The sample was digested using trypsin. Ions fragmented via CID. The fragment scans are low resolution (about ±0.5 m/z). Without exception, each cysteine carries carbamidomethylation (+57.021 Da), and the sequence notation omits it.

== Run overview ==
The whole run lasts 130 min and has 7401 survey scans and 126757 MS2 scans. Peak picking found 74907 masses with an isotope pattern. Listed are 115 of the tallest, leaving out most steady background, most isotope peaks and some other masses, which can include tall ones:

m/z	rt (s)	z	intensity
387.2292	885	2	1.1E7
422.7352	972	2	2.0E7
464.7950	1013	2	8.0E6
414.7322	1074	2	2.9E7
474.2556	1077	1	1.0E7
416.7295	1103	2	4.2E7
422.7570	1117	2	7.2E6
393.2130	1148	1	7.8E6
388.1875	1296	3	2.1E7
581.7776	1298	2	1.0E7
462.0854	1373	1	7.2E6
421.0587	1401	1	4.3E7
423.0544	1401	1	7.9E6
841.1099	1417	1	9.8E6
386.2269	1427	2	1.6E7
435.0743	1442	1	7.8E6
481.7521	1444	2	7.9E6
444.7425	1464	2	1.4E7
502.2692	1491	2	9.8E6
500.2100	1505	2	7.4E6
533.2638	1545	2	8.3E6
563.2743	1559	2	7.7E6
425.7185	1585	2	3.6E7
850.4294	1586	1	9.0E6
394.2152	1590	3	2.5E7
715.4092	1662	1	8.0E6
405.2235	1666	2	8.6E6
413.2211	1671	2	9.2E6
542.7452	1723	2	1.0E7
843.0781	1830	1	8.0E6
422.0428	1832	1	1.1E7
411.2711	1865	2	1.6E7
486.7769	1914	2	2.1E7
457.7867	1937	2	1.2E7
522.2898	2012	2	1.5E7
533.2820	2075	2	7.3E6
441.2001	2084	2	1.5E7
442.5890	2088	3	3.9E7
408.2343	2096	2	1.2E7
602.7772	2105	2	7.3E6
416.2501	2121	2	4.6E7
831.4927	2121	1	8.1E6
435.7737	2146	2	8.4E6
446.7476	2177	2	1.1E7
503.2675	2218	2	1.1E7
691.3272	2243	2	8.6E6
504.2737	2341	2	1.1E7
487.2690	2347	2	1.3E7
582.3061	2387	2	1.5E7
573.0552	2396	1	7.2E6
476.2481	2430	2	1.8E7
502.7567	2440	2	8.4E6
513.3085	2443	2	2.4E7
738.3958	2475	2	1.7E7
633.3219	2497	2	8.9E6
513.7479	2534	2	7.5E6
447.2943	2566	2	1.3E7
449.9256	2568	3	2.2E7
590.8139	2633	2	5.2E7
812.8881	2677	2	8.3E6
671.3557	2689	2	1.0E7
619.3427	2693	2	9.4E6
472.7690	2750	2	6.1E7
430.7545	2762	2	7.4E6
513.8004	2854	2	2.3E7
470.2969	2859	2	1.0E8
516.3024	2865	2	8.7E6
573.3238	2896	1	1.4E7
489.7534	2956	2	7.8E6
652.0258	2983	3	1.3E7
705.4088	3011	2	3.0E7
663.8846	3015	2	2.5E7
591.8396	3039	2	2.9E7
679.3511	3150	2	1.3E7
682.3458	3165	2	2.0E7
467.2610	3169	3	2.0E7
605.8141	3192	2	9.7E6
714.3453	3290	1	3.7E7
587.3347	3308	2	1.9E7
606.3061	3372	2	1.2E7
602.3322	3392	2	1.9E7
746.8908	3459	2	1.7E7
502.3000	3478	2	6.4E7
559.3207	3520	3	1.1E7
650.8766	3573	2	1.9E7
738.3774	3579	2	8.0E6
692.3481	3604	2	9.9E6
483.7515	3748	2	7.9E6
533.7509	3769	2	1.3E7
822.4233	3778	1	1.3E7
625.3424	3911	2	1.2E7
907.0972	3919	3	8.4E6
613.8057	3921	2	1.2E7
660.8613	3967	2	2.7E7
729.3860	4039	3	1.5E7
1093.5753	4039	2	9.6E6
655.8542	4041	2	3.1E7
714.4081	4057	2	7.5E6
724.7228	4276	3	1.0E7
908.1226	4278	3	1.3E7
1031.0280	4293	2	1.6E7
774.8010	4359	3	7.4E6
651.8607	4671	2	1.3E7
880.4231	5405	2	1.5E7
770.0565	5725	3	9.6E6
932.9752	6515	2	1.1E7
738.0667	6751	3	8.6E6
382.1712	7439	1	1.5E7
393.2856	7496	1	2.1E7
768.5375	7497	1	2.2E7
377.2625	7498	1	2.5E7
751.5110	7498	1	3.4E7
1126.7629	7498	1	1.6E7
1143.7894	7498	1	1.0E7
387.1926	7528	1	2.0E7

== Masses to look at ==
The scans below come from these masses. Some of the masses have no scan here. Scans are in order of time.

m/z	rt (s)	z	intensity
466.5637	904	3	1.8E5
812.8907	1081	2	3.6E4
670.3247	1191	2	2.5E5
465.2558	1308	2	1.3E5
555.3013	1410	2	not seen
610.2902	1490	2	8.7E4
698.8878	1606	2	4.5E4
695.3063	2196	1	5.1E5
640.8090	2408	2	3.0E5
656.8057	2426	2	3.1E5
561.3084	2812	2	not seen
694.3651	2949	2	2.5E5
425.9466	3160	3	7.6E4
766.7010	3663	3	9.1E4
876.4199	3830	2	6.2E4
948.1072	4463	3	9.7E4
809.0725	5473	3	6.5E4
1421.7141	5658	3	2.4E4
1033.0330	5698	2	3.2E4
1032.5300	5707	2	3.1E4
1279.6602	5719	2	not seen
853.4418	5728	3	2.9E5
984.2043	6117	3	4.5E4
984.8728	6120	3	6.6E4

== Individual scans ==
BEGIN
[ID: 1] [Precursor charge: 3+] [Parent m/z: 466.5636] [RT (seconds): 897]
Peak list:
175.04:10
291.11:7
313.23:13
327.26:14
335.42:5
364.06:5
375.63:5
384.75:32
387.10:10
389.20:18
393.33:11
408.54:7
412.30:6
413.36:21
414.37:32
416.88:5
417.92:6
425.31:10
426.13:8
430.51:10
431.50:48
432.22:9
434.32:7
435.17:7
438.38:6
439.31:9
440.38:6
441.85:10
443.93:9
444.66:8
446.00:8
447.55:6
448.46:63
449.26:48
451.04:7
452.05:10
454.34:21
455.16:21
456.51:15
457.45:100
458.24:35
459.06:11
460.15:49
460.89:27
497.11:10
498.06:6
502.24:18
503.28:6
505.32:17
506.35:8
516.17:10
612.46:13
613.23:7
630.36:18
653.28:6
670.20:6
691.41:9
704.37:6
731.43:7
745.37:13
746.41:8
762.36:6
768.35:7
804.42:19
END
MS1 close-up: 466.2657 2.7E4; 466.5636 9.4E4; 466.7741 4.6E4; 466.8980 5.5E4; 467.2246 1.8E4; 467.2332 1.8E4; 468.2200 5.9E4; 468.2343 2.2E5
Assignment: TREEHDQLVDR
Confidence in the match: 99%
Fragment annotation:
* 175.04 = y1+
* 327.26 = b5++
* 384.75 = b6++
* 387.10 = b3+
* 389.20 = y3+
* 441.85 = y7++
* 448.46 = b7++
* 460.89 = precursor-H2O+++
* 502.24 = y4+
* 503.28 = y4+ 13C
* 505.32 = b8++
* 516.17 = b4+
* 612.46 = b10++
* 630.36 = y5+
* 653.28 = b5+
* 745.37 = y6+
* 746.41 = y6+ 13C
* 768.35 = b6+

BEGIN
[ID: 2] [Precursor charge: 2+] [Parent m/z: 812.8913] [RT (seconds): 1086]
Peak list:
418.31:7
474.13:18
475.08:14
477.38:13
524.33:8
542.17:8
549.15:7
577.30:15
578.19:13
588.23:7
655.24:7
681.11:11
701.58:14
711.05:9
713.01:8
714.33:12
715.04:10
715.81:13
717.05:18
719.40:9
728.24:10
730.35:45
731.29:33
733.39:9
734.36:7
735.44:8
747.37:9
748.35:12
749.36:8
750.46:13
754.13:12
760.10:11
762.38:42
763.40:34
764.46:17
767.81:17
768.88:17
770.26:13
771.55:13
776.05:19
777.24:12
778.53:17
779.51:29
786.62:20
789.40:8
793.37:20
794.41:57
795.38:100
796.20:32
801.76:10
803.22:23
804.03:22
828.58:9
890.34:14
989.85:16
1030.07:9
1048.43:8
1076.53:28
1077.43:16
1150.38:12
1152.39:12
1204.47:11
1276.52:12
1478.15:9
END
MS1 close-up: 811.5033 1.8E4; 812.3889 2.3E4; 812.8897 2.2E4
Assignment: YGQAQSVQGQSQSQK at M+1
Confidence in the match: 98%
Fragment annotation:
* 577.30 = y5+
* 734.36 = b7+
* 762.38 = y7+
* 890.34 = y8+
* 1076.53 = y10+
* 1077.43 = y10+ 13C
* 1204.47 = y11+

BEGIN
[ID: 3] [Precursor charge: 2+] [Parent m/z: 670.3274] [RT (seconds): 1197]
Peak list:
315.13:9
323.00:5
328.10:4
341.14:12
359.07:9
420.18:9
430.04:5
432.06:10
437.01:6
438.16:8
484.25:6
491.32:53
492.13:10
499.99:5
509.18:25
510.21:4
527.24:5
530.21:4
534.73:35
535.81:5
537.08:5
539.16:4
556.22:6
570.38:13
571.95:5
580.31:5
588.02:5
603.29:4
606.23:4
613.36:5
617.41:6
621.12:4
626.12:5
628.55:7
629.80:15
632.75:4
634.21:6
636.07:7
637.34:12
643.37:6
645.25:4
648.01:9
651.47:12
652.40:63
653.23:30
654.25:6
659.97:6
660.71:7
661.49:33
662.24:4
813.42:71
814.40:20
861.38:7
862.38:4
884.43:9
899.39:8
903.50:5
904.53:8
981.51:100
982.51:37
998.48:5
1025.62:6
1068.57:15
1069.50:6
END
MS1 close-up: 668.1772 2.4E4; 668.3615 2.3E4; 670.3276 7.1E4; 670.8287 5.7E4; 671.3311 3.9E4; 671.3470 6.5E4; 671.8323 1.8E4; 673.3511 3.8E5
Assignment: EAASPAPADGSAPAK
Confidence in the match: 99%
Fragment annotation:
* 315.13 = y3+
* 341.14 = b4-H2O+
* 359.07 = b4+
* 438.16 = b5-H2O+
* 491.32 = y11++
* 509.18 = b6-H2O+
* 510.21 = b6-H2O+ 13C
* 527.24 = b6+
* 530.21 = y6+
* 534.73 = y12++
* 570.38 = y13++
* 645.25 = y7+
* 661.49 = precursor-H2O++
* 813.42 = y9+
* 814.40 = y9+ 13C
* 884.43 = y10+
* 981.51 = y11+
* 982.51 = y11+ 13C
* 1068.57 = y12+
* 1069.50 = y12+ 13C

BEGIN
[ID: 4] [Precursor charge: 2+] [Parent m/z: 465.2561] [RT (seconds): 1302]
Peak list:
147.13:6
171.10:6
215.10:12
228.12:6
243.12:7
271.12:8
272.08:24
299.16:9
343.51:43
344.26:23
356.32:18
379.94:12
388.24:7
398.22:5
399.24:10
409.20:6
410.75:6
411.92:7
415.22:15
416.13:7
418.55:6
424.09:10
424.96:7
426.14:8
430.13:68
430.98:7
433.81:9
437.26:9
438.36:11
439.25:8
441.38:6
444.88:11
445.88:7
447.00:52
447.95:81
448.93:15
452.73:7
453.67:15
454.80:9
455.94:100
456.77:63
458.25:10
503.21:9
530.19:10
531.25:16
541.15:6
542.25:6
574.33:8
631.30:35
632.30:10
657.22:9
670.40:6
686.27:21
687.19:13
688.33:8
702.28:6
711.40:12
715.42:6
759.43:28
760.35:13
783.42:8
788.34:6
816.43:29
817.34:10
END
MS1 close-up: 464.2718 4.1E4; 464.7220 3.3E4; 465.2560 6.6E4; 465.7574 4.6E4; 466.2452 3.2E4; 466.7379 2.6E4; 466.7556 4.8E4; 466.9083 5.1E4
Assignment: IGGAGADQIK
Confidence in the match: 99%
Fragment annotation:
* 147.13 = y1+
* 171.10 = b2+
* 228.12 = b3+
* 243.12 = y2-NH3+
* 271.12 = a4+
* 299.16 = b4+
* 356.32 = b5+
* 388.24 = y3+
* 409.20 = b6-H2O+
* 455.94 = precursor-H2O++
* 503.21 = y4+
* 574.33 = y5+
* 631.30 = y6+
* 632.30 = y6+ 13C
* 670.40 = b8+
* 702.28 = y7+
* 759.43 = y8+
* 760.35 = y8+ 13C
* 783.42 = b9+
* 816.43 = y9+
* 817.34 = y9+ 13C

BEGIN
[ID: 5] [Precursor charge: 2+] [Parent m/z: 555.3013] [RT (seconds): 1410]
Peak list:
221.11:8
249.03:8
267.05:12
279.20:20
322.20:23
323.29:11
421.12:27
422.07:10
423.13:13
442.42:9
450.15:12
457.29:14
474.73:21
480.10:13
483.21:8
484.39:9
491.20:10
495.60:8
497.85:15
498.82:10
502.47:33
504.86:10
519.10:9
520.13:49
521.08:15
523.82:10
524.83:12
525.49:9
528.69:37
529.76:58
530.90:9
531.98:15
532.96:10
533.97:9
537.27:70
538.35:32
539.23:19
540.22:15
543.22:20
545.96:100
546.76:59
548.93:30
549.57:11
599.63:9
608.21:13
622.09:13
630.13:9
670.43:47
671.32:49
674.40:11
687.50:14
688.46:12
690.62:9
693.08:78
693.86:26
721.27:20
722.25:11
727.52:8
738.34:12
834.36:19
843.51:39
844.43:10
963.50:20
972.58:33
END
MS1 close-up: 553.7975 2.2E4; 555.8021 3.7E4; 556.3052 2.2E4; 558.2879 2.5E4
Assignment: HENVQILEK
Confidence in the match: 99%
Fragment annotation:
* 249.03 = b2-H2O+
* 267.05 = b2+
* 480.10 = b4+
* 502.47 = y4+
* 545.96 = precursor-H2O++
* 608.21 = b5+
* 721.27 = b6+
* 722.25 = b6+ 13C
* 834.36 = b7+
* 843.51 = y7+
* 844.43 = y7+ 13C
* 963.50 = b8+
* 972.58 = y8+

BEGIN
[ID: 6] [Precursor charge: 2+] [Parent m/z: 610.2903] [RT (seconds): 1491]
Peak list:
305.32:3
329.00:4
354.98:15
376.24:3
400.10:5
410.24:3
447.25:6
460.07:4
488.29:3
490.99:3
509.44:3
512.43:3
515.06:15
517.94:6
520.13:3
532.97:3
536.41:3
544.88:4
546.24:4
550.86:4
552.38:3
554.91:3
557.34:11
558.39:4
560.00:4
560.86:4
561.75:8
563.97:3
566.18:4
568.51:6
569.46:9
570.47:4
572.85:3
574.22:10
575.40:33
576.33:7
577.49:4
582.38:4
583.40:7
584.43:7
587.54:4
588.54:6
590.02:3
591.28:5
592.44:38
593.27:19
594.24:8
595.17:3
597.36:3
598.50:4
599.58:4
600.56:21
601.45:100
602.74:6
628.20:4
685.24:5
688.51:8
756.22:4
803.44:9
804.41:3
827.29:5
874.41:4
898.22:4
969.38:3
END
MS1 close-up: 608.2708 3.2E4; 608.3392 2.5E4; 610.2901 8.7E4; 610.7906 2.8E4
Assignment: QGCADLGAAAASK
Confidence in the match: 99%
Fragment annotation:
* 305.32 = y3+
* 376.24 = y4+
* 400.10 = b4-NH3+
* 447.25 = y5+
* 515.06 = b5-NH3+
* 557.34 = y7-H2O+
* 575.40 = y7+
* 576.33 = y7+ 13C
* 601.45 = precursor-H2O++
* 628.20 = b6-NH3+
* 685.24 = b7-NH3+
* 688.51 = y8+
* 756.22 = b8-NH3+
* 803.44 = y9+
* 804.41 = y9+ 13C
* 827.29 = b9-NH3+
* 874.41 = y10+
* 969.38 = b11-NH3+

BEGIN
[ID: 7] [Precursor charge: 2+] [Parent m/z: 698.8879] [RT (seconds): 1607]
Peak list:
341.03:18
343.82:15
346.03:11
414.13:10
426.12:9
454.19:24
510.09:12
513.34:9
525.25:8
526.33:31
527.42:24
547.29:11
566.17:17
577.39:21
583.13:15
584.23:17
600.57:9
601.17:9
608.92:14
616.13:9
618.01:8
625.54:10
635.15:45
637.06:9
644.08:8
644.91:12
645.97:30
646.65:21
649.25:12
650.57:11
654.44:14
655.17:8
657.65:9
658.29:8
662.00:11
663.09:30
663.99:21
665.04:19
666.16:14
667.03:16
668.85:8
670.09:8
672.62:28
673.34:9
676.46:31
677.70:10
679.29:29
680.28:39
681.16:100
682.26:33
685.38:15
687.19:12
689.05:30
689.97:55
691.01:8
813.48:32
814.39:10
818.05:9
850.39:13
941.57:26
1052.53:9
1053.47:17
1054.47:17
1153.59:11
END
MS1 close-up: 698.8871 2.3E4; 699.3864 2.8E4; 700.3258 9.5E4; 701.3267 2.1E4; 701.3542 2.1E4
Assignment: ASALIQHEFRPK
Confidence in the match: 99%
Fragment annotation:
* 547.29 = y4+
* 655.17 = y11-NH3++
* 676.46 = y5+
* 689.97 = precursor-H2O++
* 813.48 = y6+
* 814.39 = y6+ 13C
* 850.39 = b8+
* 941.57 = y7+
* 1054.47 = y8+
* 1153.59 = b10+

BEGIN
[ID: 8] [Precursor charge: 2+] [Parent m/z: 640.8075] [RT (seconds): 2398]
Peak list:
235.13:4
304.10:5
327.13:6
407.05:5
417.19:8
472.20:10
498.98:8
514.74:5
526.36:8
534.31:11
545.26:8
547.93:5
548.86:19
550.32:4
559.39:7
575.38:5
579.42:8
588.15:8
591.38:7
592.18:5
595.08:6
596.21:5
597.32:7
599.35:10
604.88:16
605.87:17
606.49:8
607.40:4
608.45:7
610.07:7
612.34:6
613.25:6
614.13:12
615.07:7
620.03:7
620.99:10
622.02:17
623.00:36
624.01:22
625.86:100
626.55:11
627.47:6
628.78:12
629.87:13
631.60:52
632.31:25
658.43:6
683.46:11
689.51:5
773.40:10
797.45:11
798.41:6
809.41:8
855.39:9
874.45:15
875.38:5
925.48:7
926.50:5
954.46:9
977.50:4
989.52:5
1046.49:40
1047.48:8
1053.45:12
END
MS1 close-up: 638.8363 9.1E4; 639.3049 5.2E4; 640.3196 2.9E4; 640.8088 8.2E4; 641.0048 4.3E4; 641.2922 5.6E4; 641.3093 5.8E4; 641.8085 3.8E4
Assignment: YAGDTDLQLER
Confidence in the match: 99%
Fragment annotation:
* 235.13 = b2+
* 304.10 = y2+
* 407.05 = b4+
* 417.19 = y3+
* 545.26 = y4+
* 559.39 = y10++
* 623.00 = b6+
* 631.60 = precursor-H2O++
* 658.43 = y5+
* 773.40 = y6+
* 874.45 = y7+
* 875.38 = y7+ 13C
* 977.50 = b9+
* 989.52 = y8+
* 1046.49 = y9+
* 1047.48 = y9+ 13C

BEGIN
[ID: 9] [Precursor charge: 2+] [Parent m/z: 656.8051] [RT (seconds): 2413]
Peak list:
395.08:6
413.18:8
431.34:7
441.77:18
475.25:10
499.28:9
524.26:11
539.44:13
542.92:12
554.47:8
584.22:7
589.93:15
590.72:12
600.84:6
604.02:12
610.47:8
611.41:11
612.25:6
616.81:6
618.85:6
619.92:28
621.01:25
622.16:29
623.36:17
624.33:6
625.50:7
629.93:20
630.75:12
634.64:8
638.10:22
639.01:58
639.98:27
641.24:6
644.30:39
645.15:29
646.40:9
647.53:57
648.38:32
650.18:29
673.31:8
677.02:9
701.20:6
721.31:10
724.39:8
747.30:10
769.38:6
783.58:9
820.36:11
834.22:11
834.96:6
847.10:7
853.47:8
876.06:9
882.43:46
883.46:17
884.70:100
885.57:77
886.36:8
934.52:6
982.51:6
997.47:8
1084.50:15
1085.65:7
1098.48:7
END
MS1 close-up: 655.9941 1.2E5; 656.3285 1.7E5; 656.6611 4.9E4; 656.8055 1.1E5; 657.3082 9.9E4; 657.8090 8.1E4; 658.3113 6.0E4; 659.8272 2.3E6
Assignment: EVSDPYFQEAK
Confidence in the match: 99%
Fragment annotation:
* 413.18 = b4-H2O+
* 431.34 = b4+
* 441.77 = y7++
* 475.25 = y4+
* 499.28 = y8++
* 542.92 = y9++
* 622.16 = y5+
* 647.53 = precursor-H2O++
* 673.31 = b6-H2O+
* 820.36 = b7-H2O+
* 882.43 = y7+
* 883.46 = y7+ 13C
* 997.47 = y8+
* 1084.50 = y9+
* 1085.65 = y9+ 13C

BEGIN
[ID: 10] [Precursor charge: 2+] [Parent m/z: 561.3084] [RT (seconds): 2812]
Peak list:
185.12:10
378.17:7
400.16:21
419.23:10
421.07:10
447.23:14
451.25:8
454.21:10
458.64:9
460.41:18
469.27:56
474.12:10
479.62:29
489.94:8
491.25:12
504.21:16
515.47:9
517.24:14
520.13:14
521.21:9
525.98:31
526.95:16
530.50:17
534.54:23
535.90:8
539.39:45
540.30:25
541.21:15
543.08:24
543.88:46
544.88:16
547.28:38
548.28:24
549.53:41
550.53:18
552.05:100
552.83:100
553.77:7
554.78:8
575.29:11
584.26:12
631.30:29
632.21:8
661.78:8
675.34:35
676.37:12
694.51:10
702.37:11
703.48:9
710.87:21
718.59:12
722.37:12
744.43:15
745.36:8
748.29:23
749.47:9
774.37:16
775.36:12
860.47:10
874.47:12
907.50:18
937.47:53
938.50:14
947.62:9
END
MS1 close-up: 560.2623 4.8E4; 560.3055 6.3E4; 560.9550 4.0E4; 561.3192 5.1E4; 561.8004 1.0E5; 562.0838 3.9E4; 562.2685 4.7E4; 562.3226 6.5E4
Assignment: IAYVQFPQR
Confidence in the match: 99%
Fragment annotation:
* 185.12 = b2+
* 400.16 = y3+
* 447.23 = b4+
* 469.27 = y7++
* 547.28 = y4+
* 552.05 = precursor-H2O++
* 575.29 = b5+
* 675.34 = y5+
* 676.37 = y5+ 13C
* 722.37 = b6+
* 774.37 = y6+
* 937.47 = y7+
* 938.50 = y7+ 13C
* 947.62 = b8+

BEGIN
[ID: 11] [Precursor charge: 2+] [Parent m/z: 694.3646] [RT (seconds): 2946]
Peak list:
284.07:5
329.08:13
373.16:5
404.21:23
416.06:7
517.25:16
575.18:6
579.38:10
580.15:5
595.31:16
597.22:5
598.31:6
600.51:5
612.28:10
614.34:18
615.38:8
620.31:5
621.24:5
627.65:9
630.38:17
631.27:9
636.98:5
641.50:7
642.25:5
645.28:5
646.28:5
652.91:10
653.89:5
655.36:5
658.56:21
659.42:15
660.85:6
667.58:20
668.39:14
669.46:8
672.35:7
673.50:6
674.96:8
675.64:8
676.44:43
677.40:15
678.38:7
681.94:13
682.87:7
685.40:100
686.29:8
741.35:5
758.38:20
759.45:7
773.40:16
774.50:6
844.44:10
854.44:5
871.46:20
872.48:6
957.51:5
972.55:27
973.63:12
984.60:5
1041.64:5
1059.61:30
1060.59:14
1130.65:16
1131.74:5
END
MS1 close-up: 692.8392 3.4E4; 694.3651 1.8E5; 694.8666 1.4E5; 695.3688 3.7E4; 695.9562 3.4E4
Assignment: CPASTLQILGAEK
Confidence in the match: 99%
Fragment annotation:
* 329.08 = b3+
* 404.21 = y4+
* 416.06 = b4+
* 517.25 = b5+ or y5+
* 612.28 = b6-H2O+
* 614.34 = y12++
* 630.38 = y6+
* 631.27 = y6+ 13C
* 685.40 = precursor-H2O++
* 758.38 = b7+ or y7+
* 871.46 = b8+ or y8+
* 972.55 = y9+
* 973.63 = y9+ 13C
* 984.60 = b9+
* 1059.61 = y10+
* 1060.59 = y10+ 13C
* 1130.65 = y11+
* 1131.74 = y11+ 13C

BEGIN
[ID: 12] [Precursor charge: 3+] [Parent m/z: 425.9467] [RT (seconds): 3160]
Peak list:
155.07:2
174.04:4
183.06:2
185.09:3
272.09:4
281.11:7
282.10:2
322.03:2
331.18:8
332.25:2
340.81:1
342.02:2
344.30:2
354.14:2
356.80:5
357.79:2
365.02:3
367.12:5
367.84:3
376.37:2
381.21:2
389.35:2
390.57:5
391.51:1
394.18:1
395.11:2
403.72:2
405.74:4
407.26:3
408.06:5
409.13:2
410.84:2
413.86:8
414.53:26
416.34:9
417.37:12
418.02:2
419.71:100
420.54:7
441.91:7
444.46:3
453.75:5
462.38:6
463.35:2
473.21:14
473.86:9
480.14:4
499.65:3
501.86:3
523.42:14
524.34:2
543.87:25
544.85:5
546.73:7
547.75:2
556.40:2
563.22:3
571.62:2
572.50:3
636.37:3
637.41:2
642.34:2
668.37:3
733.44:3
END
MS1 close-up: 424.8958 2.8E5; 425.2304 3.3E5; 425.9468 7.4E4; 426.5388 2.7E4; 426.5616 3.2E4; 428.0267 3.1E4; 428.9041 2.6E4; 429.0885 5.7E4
Assignment: RPIGPLVLVGVR
Confidence in the match: 85%
Not ruled out: something unlisted (confidence 15%)
Fragment annotation:
* 331.18 = y3+
* 407.26 = b4-NH3+
* 419.71 = precursor-H2O+++
* 473.21 = b9++
* 501.86 = b10++
* 733.44 = b7+

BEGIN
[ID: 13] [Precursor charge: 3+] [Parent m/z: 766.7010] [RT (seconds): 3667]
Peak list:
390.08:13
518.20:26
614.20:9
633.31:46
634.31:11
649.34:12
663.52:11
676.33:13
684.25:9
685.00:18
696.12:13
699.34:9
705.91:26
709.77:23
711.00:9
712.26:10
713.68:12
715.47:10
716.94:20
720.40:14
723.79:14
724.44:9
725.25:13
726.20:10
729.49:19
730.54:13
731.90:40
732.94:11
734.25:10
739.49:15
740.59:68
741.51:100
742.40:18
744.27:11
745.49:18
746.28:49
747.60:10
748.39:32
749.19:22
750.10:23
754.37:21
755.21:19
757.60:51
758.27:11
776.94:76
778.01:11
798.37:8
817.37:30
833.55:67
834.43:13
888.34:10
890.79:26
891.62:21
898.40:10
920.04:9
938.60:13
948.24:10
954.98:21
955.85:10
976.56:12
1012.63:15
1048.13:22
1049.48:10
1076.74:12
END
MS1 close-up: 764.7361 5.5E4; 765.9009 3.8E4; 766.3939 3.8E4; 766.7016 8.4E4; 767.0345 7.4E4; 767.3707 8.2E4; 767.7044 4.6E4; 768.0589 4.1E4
Assignment: LADLMEQHTEELAALDGADAGK
Confidence in the match: 99%
Fragment annotation:
* 390.08 = y4+
* 518.20 = y6+
* 633.31 = y7+
* 634.31 = y7+ 13C
* 649.34 = b11++
* 705.91 = b12++
* 741.51 = b13++
* 746.28 = y8+
* 776.94 = b14++
* 817.37 = y9+
* 833.55 = b15++
* 888.34 = y10+
* 890.79 = b16++
* 954.98 = b18++
* 1012.63 = b19++
* 1048.13 = b20++
* 1076.74 = b21++

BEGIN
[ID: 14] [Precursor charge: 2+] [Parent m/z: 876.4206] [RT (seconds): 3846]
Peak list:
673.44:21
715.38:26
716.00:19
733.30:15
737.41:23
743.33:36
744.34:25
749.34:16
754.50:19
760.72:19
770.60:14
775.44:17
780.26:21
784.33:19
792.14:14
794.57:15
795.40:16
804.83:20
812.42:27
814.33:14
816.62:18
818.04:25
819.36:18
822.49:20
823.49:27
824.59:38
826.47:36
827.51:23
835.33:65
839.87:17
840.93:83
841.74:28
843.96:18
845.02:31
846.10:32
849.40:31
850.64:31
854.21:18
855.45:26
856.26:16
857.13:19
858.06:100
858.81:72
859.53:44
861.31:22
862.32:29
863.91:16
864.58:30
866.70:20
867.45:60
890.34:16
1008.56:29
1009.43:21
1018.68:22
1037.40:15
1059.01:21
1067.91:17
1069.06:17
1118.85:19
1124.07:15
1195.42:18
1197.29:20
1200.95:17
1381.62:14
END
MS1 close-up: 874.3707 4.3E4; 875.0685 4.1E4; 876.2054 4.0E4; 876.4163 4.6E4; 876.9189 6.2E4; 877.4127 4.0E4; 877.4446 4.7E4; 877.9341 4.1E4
Assignment: AGEISVSAEEEFNIEK
Confidence in the match: 90%
Fragment annotation:
* 715.38 = b8+
* 812.42 = y14++
* 826.47 = b9-H2O+
* 827.51 = b9-H2O+ 13C
* 840.93 = y15++
* 867.45 = precursor-H2O++
* 1037.40 = y8+
* 1195.42 = y10+
* 1381.62 = y12+

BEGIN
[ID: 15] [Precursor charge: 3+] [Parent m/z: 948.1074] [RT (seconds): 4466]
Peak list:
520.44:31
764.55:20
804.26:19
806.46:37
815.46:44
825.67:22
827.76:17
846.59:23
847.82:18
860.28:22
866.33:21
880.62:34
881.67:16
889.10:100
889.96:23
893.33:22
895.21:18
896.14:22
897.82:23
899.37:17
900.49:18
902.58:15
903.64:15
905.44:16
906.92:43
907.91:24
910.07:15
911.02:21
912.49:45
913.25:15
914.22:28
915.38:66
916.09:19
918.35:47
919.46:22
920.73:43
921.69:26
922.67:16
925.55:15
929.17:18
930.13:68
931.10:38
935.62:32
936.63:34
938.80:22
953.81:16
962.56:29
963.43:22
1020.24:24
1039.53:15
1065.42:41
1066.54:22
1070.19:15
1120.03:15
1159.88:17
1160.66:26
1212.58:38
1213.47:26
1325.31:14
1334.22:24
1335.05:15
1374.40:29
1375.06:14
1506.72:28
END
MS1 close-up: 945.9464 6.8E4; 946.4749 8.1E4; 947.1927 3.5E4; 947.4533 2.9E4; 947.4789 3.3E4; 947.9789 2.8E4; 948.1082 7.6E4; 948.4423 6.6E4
Assignment: SFQCPPGHYNGLASLFFNTNDDAIR at M+1
Confidence in the match: 90%
Fragment annotation:
* 804.26 = y7+
* 806.46 = b15-H2O++
* 815.46 = b15++
* 827.76 = y15++
* 889.10 = b16++
* 893.33 = b8-H2O+
* 918.35 = y8+
* 919.46 = y8+ 13C
* 962.56 = b17++
* 1065.42 = y9+
* 1066.54 = y9+ 13C
* 1070.19 = b19++
* 1159.88 = y21++
* 1212.58 = y10+
* 1213.47 = y10+ 13C
* 1334.22 = b24++

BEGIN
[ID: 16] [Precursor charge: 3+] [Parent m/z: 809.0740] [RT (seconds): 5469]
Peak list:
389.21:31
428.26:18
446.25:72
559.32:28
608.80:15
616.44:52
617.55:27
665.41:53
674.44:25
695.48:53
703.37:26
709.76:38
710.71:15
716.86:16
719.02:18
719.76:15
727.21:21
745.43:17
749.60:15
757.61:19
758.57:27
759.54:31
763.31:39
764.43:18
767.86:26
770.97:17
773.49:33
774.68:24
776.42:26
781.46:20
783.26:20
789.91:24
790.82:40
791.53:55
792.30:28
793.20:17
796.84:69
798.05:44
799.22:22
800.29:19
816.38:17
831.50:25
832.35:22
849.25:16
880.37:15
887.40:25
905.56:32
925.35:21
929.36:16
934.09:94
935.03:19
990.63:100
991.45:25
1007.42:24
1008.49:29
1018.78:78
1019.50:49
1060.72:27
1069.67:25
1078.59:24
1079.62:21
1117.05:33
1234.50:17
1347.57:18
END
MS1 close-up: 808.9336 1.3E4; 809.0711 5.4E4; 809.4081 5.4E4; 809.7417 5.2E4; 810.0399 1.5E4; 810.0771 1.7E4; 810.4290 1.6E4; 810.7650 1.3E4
Assignment: VPNQTYLAMDTLADEFGIGTLR
Confidence in the match: 99%
Fragment annotation:
* 389.21 = y3+
* 428.26 = y4-H2O+
* 446.25 = y4+
* 559.32 = y5+
* 608.80 = b11-H2O++
* 616.44 = y6+
* 617.55 = y6+ 13C
* 665.41 = b12-H2O++
* 674.44 = b12++
* 703.37 = b6+
* 709.76 = b13++
* 745.43 = y7-H2O+
* 758.57 = b14-H2O++
* 763.31 = y7+
* 764.43 = y7+ 13C
* 767.86 = b14++
* 816.38 = b7+
* 887.40 = b8+
* 905.56 = b16++
* 934.09 = b17++
* 990.63 = b18++
* 1007.42 = y9+
* 1018.78 = b19++
* 1069.67 = b20++
* 1078.59 = y10+
* 1079.62 = y10+ 13C
* 1117.05 = b21-H2O++
* 1234.50 = b11+
* 1347.57 = b12+

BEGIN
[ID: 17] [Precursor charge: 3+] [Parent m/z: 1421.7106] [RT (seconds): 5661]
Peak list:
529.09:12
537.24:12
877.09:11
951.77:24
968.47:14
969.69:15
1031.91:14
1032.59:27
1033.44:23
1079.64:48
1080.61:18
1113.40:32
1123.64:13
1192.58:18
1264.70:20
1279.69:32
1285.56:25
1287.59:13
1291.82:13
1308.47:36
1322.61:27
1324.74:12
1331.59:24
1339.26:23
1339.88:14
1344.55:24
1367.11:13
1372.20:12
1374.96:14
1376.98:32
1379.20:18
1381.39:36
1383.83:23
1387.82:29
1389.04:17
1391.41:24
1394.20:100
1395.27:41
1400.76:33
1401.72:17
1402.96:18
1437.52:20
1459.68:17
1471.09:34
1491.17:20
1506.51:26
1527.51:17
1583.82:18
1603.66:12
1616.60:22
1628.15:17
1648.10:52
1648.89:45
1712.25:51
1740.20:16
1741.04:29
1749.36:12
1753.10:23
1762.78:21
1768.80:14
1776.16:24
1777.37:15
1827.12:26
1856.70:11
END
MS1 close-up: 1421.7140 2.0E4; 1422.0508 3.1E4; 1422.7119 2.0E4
Assignment: LQQQLQTQPGSLPFDEILYCNIGN(deam)PQSLGQQPVTFFR
Confidence in the match: 35%
Not ruled out: LQQQLQTQPGSLPFDEILYCN(deam)IGNPQSLGQQPVTFFR (confidence 35%); LQQQLQTQPGSLPFDEILYCNIGNPQ(deam)SLGQQPVTFFR (confidence 5%); something unlisted (confidence 25%)
Localization is not certain.
Fragment annotation for the first candidate:
* 968.47 = b8+
* 1032.59 = y18++
* 1079.64 = y9+
* 1080.61 = y9+ 13C
* 1192.58 = y10+
* 1279.69 = y11+
* 1291.82 = y22++
* 1322.61 = b12+ or b23++
* 1471.09 = y25++
* 1527.51 = b27-H2O++ or y26++
* 1583.82 = b28-H2O++
* 1648.10 = y29++
* 1712.25 = y30++
* 1749.36 = b31++
* 1762.78 = y31++
* 1827.12 = y32++

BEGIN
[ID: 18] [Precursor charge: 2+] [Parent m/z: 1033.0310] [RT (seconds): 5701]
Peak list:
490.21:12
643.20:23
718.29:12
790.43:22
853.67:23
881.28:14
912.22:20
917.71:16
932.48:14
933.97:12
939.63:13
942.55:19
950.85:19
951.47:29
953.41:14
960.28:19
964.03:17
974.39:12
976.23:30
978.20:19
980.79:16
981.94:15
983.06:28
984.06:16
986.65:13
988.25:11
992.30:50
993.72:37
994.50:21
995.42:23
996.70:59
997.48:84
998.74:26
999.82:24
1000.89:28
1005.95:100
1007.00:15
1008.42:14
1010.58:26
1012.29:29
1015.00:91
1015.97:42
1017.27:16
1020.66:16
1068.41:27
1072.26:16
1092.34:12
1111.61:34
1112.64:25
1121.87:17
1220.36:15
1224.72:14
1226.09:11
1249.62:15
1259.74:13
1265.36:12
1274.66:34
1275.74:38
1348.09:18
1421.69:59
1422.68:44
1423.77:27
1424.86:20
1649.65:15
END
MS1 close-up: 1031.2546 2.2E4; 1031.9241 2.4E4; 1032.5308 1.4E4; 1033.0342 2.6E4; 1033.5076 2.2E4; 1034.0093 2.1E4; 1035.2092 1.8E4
Assignment: AEDVEVFYDPGELLAGLVK at M+1
Confidence in the match: 80%
Not ruled out: something unlisted (confidence 20%)
Fragment annotation:
* 643.20 = b6+
* 790.43 = b7+
* 932.48 = y17++
* 953.41 = b8+
* 996.70 = y10+
* 997.48 = y18++
* 1068.41 = b9+
* 1111.61 = y11+
* 1112.64 = y11+ 13C
* 1274.66 = y12+
* 1421.69 = y13+
* 1422.68 = y13+ 13C

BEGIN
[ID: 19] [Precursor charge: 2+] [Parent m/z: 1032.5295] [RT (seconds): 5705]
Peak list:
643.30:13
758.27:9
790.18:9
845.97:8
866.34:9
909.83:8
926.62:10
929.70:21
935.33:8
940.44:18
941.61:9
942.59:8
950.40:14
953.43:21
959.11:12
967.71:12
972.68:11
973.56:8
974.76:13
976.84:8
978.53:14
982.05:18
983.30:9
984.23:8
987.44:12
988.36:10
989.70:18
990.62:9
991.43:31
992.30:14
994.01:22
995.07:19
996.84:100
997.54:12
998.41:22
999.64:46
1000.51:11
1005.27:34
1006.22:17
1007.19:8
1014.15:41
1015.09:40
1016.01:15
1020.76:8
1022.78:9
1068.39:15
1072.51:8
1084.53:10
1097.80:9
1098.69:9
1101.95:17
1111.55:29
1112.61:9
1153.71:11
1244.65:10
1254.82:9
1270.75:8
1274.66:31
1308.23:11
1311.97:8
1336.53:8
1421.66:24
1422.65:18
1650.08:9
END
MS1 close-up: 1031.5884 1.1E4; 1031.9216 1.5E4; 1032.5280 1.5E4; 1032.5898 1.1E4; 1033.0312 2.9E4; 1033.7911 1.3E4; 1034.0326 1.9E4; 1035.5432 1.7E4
Assignment: AEDVEVFYDPGELLAGLVK
Confidence in the match: 90%
Fragment annotation:
* 643.30 = b6+
* 790.18 = b7+
* 935.33 = b8-H2O+
* 953.43 = b8+
* 978.53 = y10-H2O+
* 996.84 = y18++
* 1068.39 = b9+
* 1111.55 = y11+
* 1112.61 = y11+ 13C
* 1274.66 = y12+
* 1421.66 = y13+
* 1422.65 = y13+ 13C

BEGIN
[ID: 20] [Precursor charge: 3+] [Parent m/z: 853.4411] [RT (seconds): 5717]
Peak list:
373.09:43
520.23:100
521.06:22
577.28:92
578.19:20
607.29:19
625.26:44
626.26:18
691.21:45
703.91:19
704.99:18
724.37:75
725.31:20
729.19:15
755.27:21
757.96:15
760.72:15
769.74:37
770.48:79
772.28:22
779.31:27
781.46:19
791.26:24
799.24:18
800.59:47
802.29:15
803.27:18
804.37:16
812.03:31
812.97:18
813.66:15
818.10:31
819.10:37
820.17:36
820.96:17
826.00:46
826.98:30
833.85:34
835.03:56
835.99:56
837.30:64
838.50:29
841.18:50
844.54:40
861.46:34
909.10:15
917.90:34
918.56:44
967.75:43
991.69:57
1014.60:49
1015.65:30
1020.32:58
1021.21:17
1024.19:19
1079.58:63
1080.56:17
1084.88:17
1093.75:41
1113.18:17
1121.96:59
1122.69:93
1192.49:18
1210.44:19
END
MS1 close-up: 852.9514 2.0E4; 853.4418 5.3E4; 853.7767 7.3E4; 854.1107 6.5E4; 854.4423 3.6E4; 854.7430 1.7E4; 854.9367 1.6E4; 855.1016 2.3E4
Assignment: TDVPVISPQELAEADGVLFGFPTR
Confidence in the match: 90%
Fragment annotation:
* 373.09 = y3+
* 520.23 = y4+
* 521.06 = y4+ 13C
* 577.28 = y5+
* 578.19 = y5+ 13C
* 607.29 = b6-H2O+
* 625.26 = b6+
* 626.26 = b6+ 13C
* 724.37 = y6+
* 725.31 = y6+ 13C
* 791.26 = b8-H2O+
* 812.03 = b16++
* 837.30 = y7+
* 861.46 = b17++
* 909.10 = b18-H2O++
* 917.90 = b18++
* 967.75 = y18++
* 991.69 = b19++
* 1020.32 = b20++
* 1024.19 = y19++
* 1093.75 = b21++
* 1113.18 = y21-H2O++
* 1121.96 = y21++
* 1192.49 = b23++

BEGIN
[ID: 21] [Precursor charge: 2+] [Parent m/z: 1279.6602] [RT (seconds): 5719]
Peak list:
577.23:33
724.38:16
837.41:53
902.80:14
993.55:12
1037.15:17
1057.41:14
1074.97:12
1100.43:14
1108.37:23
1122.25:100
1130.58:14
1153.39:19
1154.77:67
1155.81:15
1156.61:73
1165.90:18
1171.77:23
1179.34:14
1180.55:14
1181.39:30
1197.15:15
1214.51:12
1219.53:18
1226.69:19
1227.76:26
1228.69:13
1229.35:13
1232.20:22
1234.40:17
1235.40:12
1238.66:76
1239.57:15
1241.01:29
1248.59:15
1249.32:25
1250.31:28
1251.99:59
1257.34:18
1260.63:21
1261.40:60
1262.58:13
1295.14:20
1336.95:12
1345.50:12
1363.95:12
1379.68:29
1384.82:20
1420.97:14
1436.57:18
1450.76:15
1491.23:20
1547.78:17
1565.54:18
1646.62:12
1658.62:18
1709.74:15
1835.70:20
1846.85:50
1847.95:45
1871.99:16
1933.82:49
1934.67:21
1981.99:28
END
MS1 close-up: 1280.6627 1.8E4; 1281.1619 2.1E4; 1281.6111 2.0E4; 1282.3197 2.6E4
The same neutral mass as scan 20, at another charge and at about the same time. The peaks in common include scan 20's y5+, y6+, y7+ and y21++.
Assignment: TDVPVISPQELAEADGVLFGFPTR
Confidence in the match: 99%
Fragment annotation:
* 577.23 = y5+
* 724.38 = y6+
* 837.41 = y7+
* 993.55 = y9+
* 1108.37 = y10+
* 1122.25 = y21++
* 1171.77 = y22++
* 1229.35 = y23++
* 1379.68 = b13+ or y13+
* 1450.76 = b14+
* 1547.78 = b15-H2O+
* 1846.85 = y17+
* 1847.95 = y17+ 13C
* 1933.82 = y18+
* 1934.67 = y18+ 13C
* 1981.99 = b19+

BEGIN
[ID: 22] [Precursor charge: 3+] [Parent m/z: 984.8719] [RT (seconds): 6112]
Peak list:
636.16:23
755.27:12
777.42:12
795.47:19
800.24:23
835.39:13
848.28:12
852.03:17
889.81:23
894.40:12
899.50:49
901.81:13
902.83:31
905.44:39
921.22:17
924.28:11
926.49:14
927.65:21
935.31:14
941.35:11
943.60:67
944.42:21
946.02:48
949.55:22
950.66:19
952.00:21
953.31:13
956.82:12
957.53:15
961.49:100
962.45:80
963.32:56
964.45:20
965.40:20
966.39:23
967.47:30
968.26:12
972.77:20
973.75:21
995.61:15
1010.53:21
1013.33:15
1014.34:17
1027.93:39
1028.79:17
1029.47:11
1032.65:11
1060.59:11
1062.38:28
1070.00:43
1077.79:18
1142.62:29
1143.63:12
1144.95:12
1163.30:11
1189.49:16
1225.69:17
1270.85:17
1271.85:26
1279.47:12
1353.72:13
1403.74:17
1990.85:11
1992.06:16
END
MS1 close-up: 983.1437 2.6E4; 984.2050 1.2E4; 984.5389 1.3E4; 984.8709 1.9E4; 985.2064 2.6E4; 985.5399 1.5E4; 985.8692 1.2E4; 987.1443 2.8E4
Assignment: VLLSISSLLTDPNPDDPLVPEIAQLYK at M+2
Confidence in the match: 85%
Not ruled out: something unlisted (confidence 15%)
Fragment annotation:
* 795.47 = b8-H2O+
* 889.81 = b17++
* 905.44 = y16++
* 926.49 = b9+
* 946.02 = b18++
* 961.49 = y8+
* 995.61 = b19++
* 1013.33 = y18++
* 1060.59 = y9+
* 1070.00 = y19++
* 1142.62 = b11+
* 1143.63 = b11+ 13C
* 1270.85 = y11+
* 1353.72 = b13+

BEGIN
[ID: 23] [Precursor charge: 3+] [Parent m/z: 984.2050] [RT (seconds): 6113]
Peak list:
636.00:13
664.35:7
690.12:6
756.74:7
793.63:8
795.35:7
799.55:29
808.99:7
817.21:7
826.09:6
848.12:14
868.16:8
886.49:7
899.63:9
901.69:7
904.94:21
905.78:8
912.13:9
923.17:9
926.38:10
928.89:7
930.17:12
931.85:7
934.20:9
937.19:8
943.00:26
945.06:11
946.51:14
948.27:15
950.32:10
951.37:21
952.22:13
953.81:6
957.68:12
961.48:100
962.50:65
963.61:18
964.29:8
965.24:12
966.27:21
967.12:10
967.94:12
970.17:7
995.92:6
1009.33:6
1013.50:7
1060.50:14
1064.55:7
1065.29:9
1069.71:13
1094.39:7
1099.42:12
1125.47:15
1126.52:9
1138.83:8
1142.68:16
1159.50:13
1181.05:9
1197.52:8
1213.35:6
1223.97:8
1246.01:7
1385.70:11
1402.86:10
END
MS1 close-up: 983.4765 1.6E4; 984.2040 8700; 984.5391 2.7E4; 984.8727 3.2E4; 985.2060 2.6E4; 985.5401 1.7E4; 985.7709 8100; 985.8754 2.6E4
Assignment: VLLSISSLLTDPNPDDPLVPEIAQLYK
Confidence in the match: 90%
Fragment annotation:
* 636.00 = y11++
* 795.35 = b8-H2O+
* 799.55 = y14++
* 904.94 = y16++
* 926.38 = b9+
* 961.48 = y8+
* 1060.50 = y9+
* 1069.71 = y19++
* 1142.68 = b11+
* 1213.35 = y22++
* 1385.70 = y12+
* 1402.86 = b26++

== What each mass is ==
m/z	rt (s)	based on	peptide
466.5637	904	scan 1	TREEHDQLVDR
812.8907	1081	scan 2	YGQAQSVQGQSQSQK at M+1
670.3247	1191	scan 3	EAASPAPADGSAPAK
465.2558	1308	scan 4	IGGAGADQIK
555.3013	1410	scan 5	HENVQILEK
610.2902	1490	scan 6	QGCADLGAAAASK
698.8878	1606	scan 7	ASALIQHEFRPK
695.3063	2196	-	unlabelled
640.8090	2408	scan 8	YAGDTDLQLER
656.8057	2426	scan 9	EVSDPYFQEAK
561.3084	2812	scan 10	IAYVQFPQR
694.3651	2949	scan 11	CPASTLQILGAEK
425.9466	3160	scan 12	RPIGPLVLVGVR
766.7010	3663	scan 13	LADLMEQHTEELAALDGADAGK
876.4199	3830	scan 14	AGEISVSAEEEFNIEK
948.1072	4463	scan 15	SFQCPPGHYNGLASLFFNTNDDAIR at M+1
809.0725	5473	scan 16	VPNQTYLAMDTLADEFGIGTLR
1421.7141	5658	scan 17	LQQQLQTQPGSLPFDEILYCNIGN(deam)PQSLGQQPVTFFR (only a guess)
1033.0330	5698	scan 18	AEDVEVFYDPGELLAGLVK at M+1 (uncertain)
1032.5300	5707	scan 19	AEDVEVFYDPGELLAGLVK
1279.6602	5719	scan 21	TDVPVISPQELAEADGVLFGFPTR
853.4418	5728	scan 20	TDVPVISPQELAEADGVLFGFPTR
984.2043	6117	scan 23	VLLSISSLLTDPNPDDPLVPEIAQLYK
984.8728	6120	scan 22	VLLSISSLLTDPNPDDPLVPEIAQLYK at M+2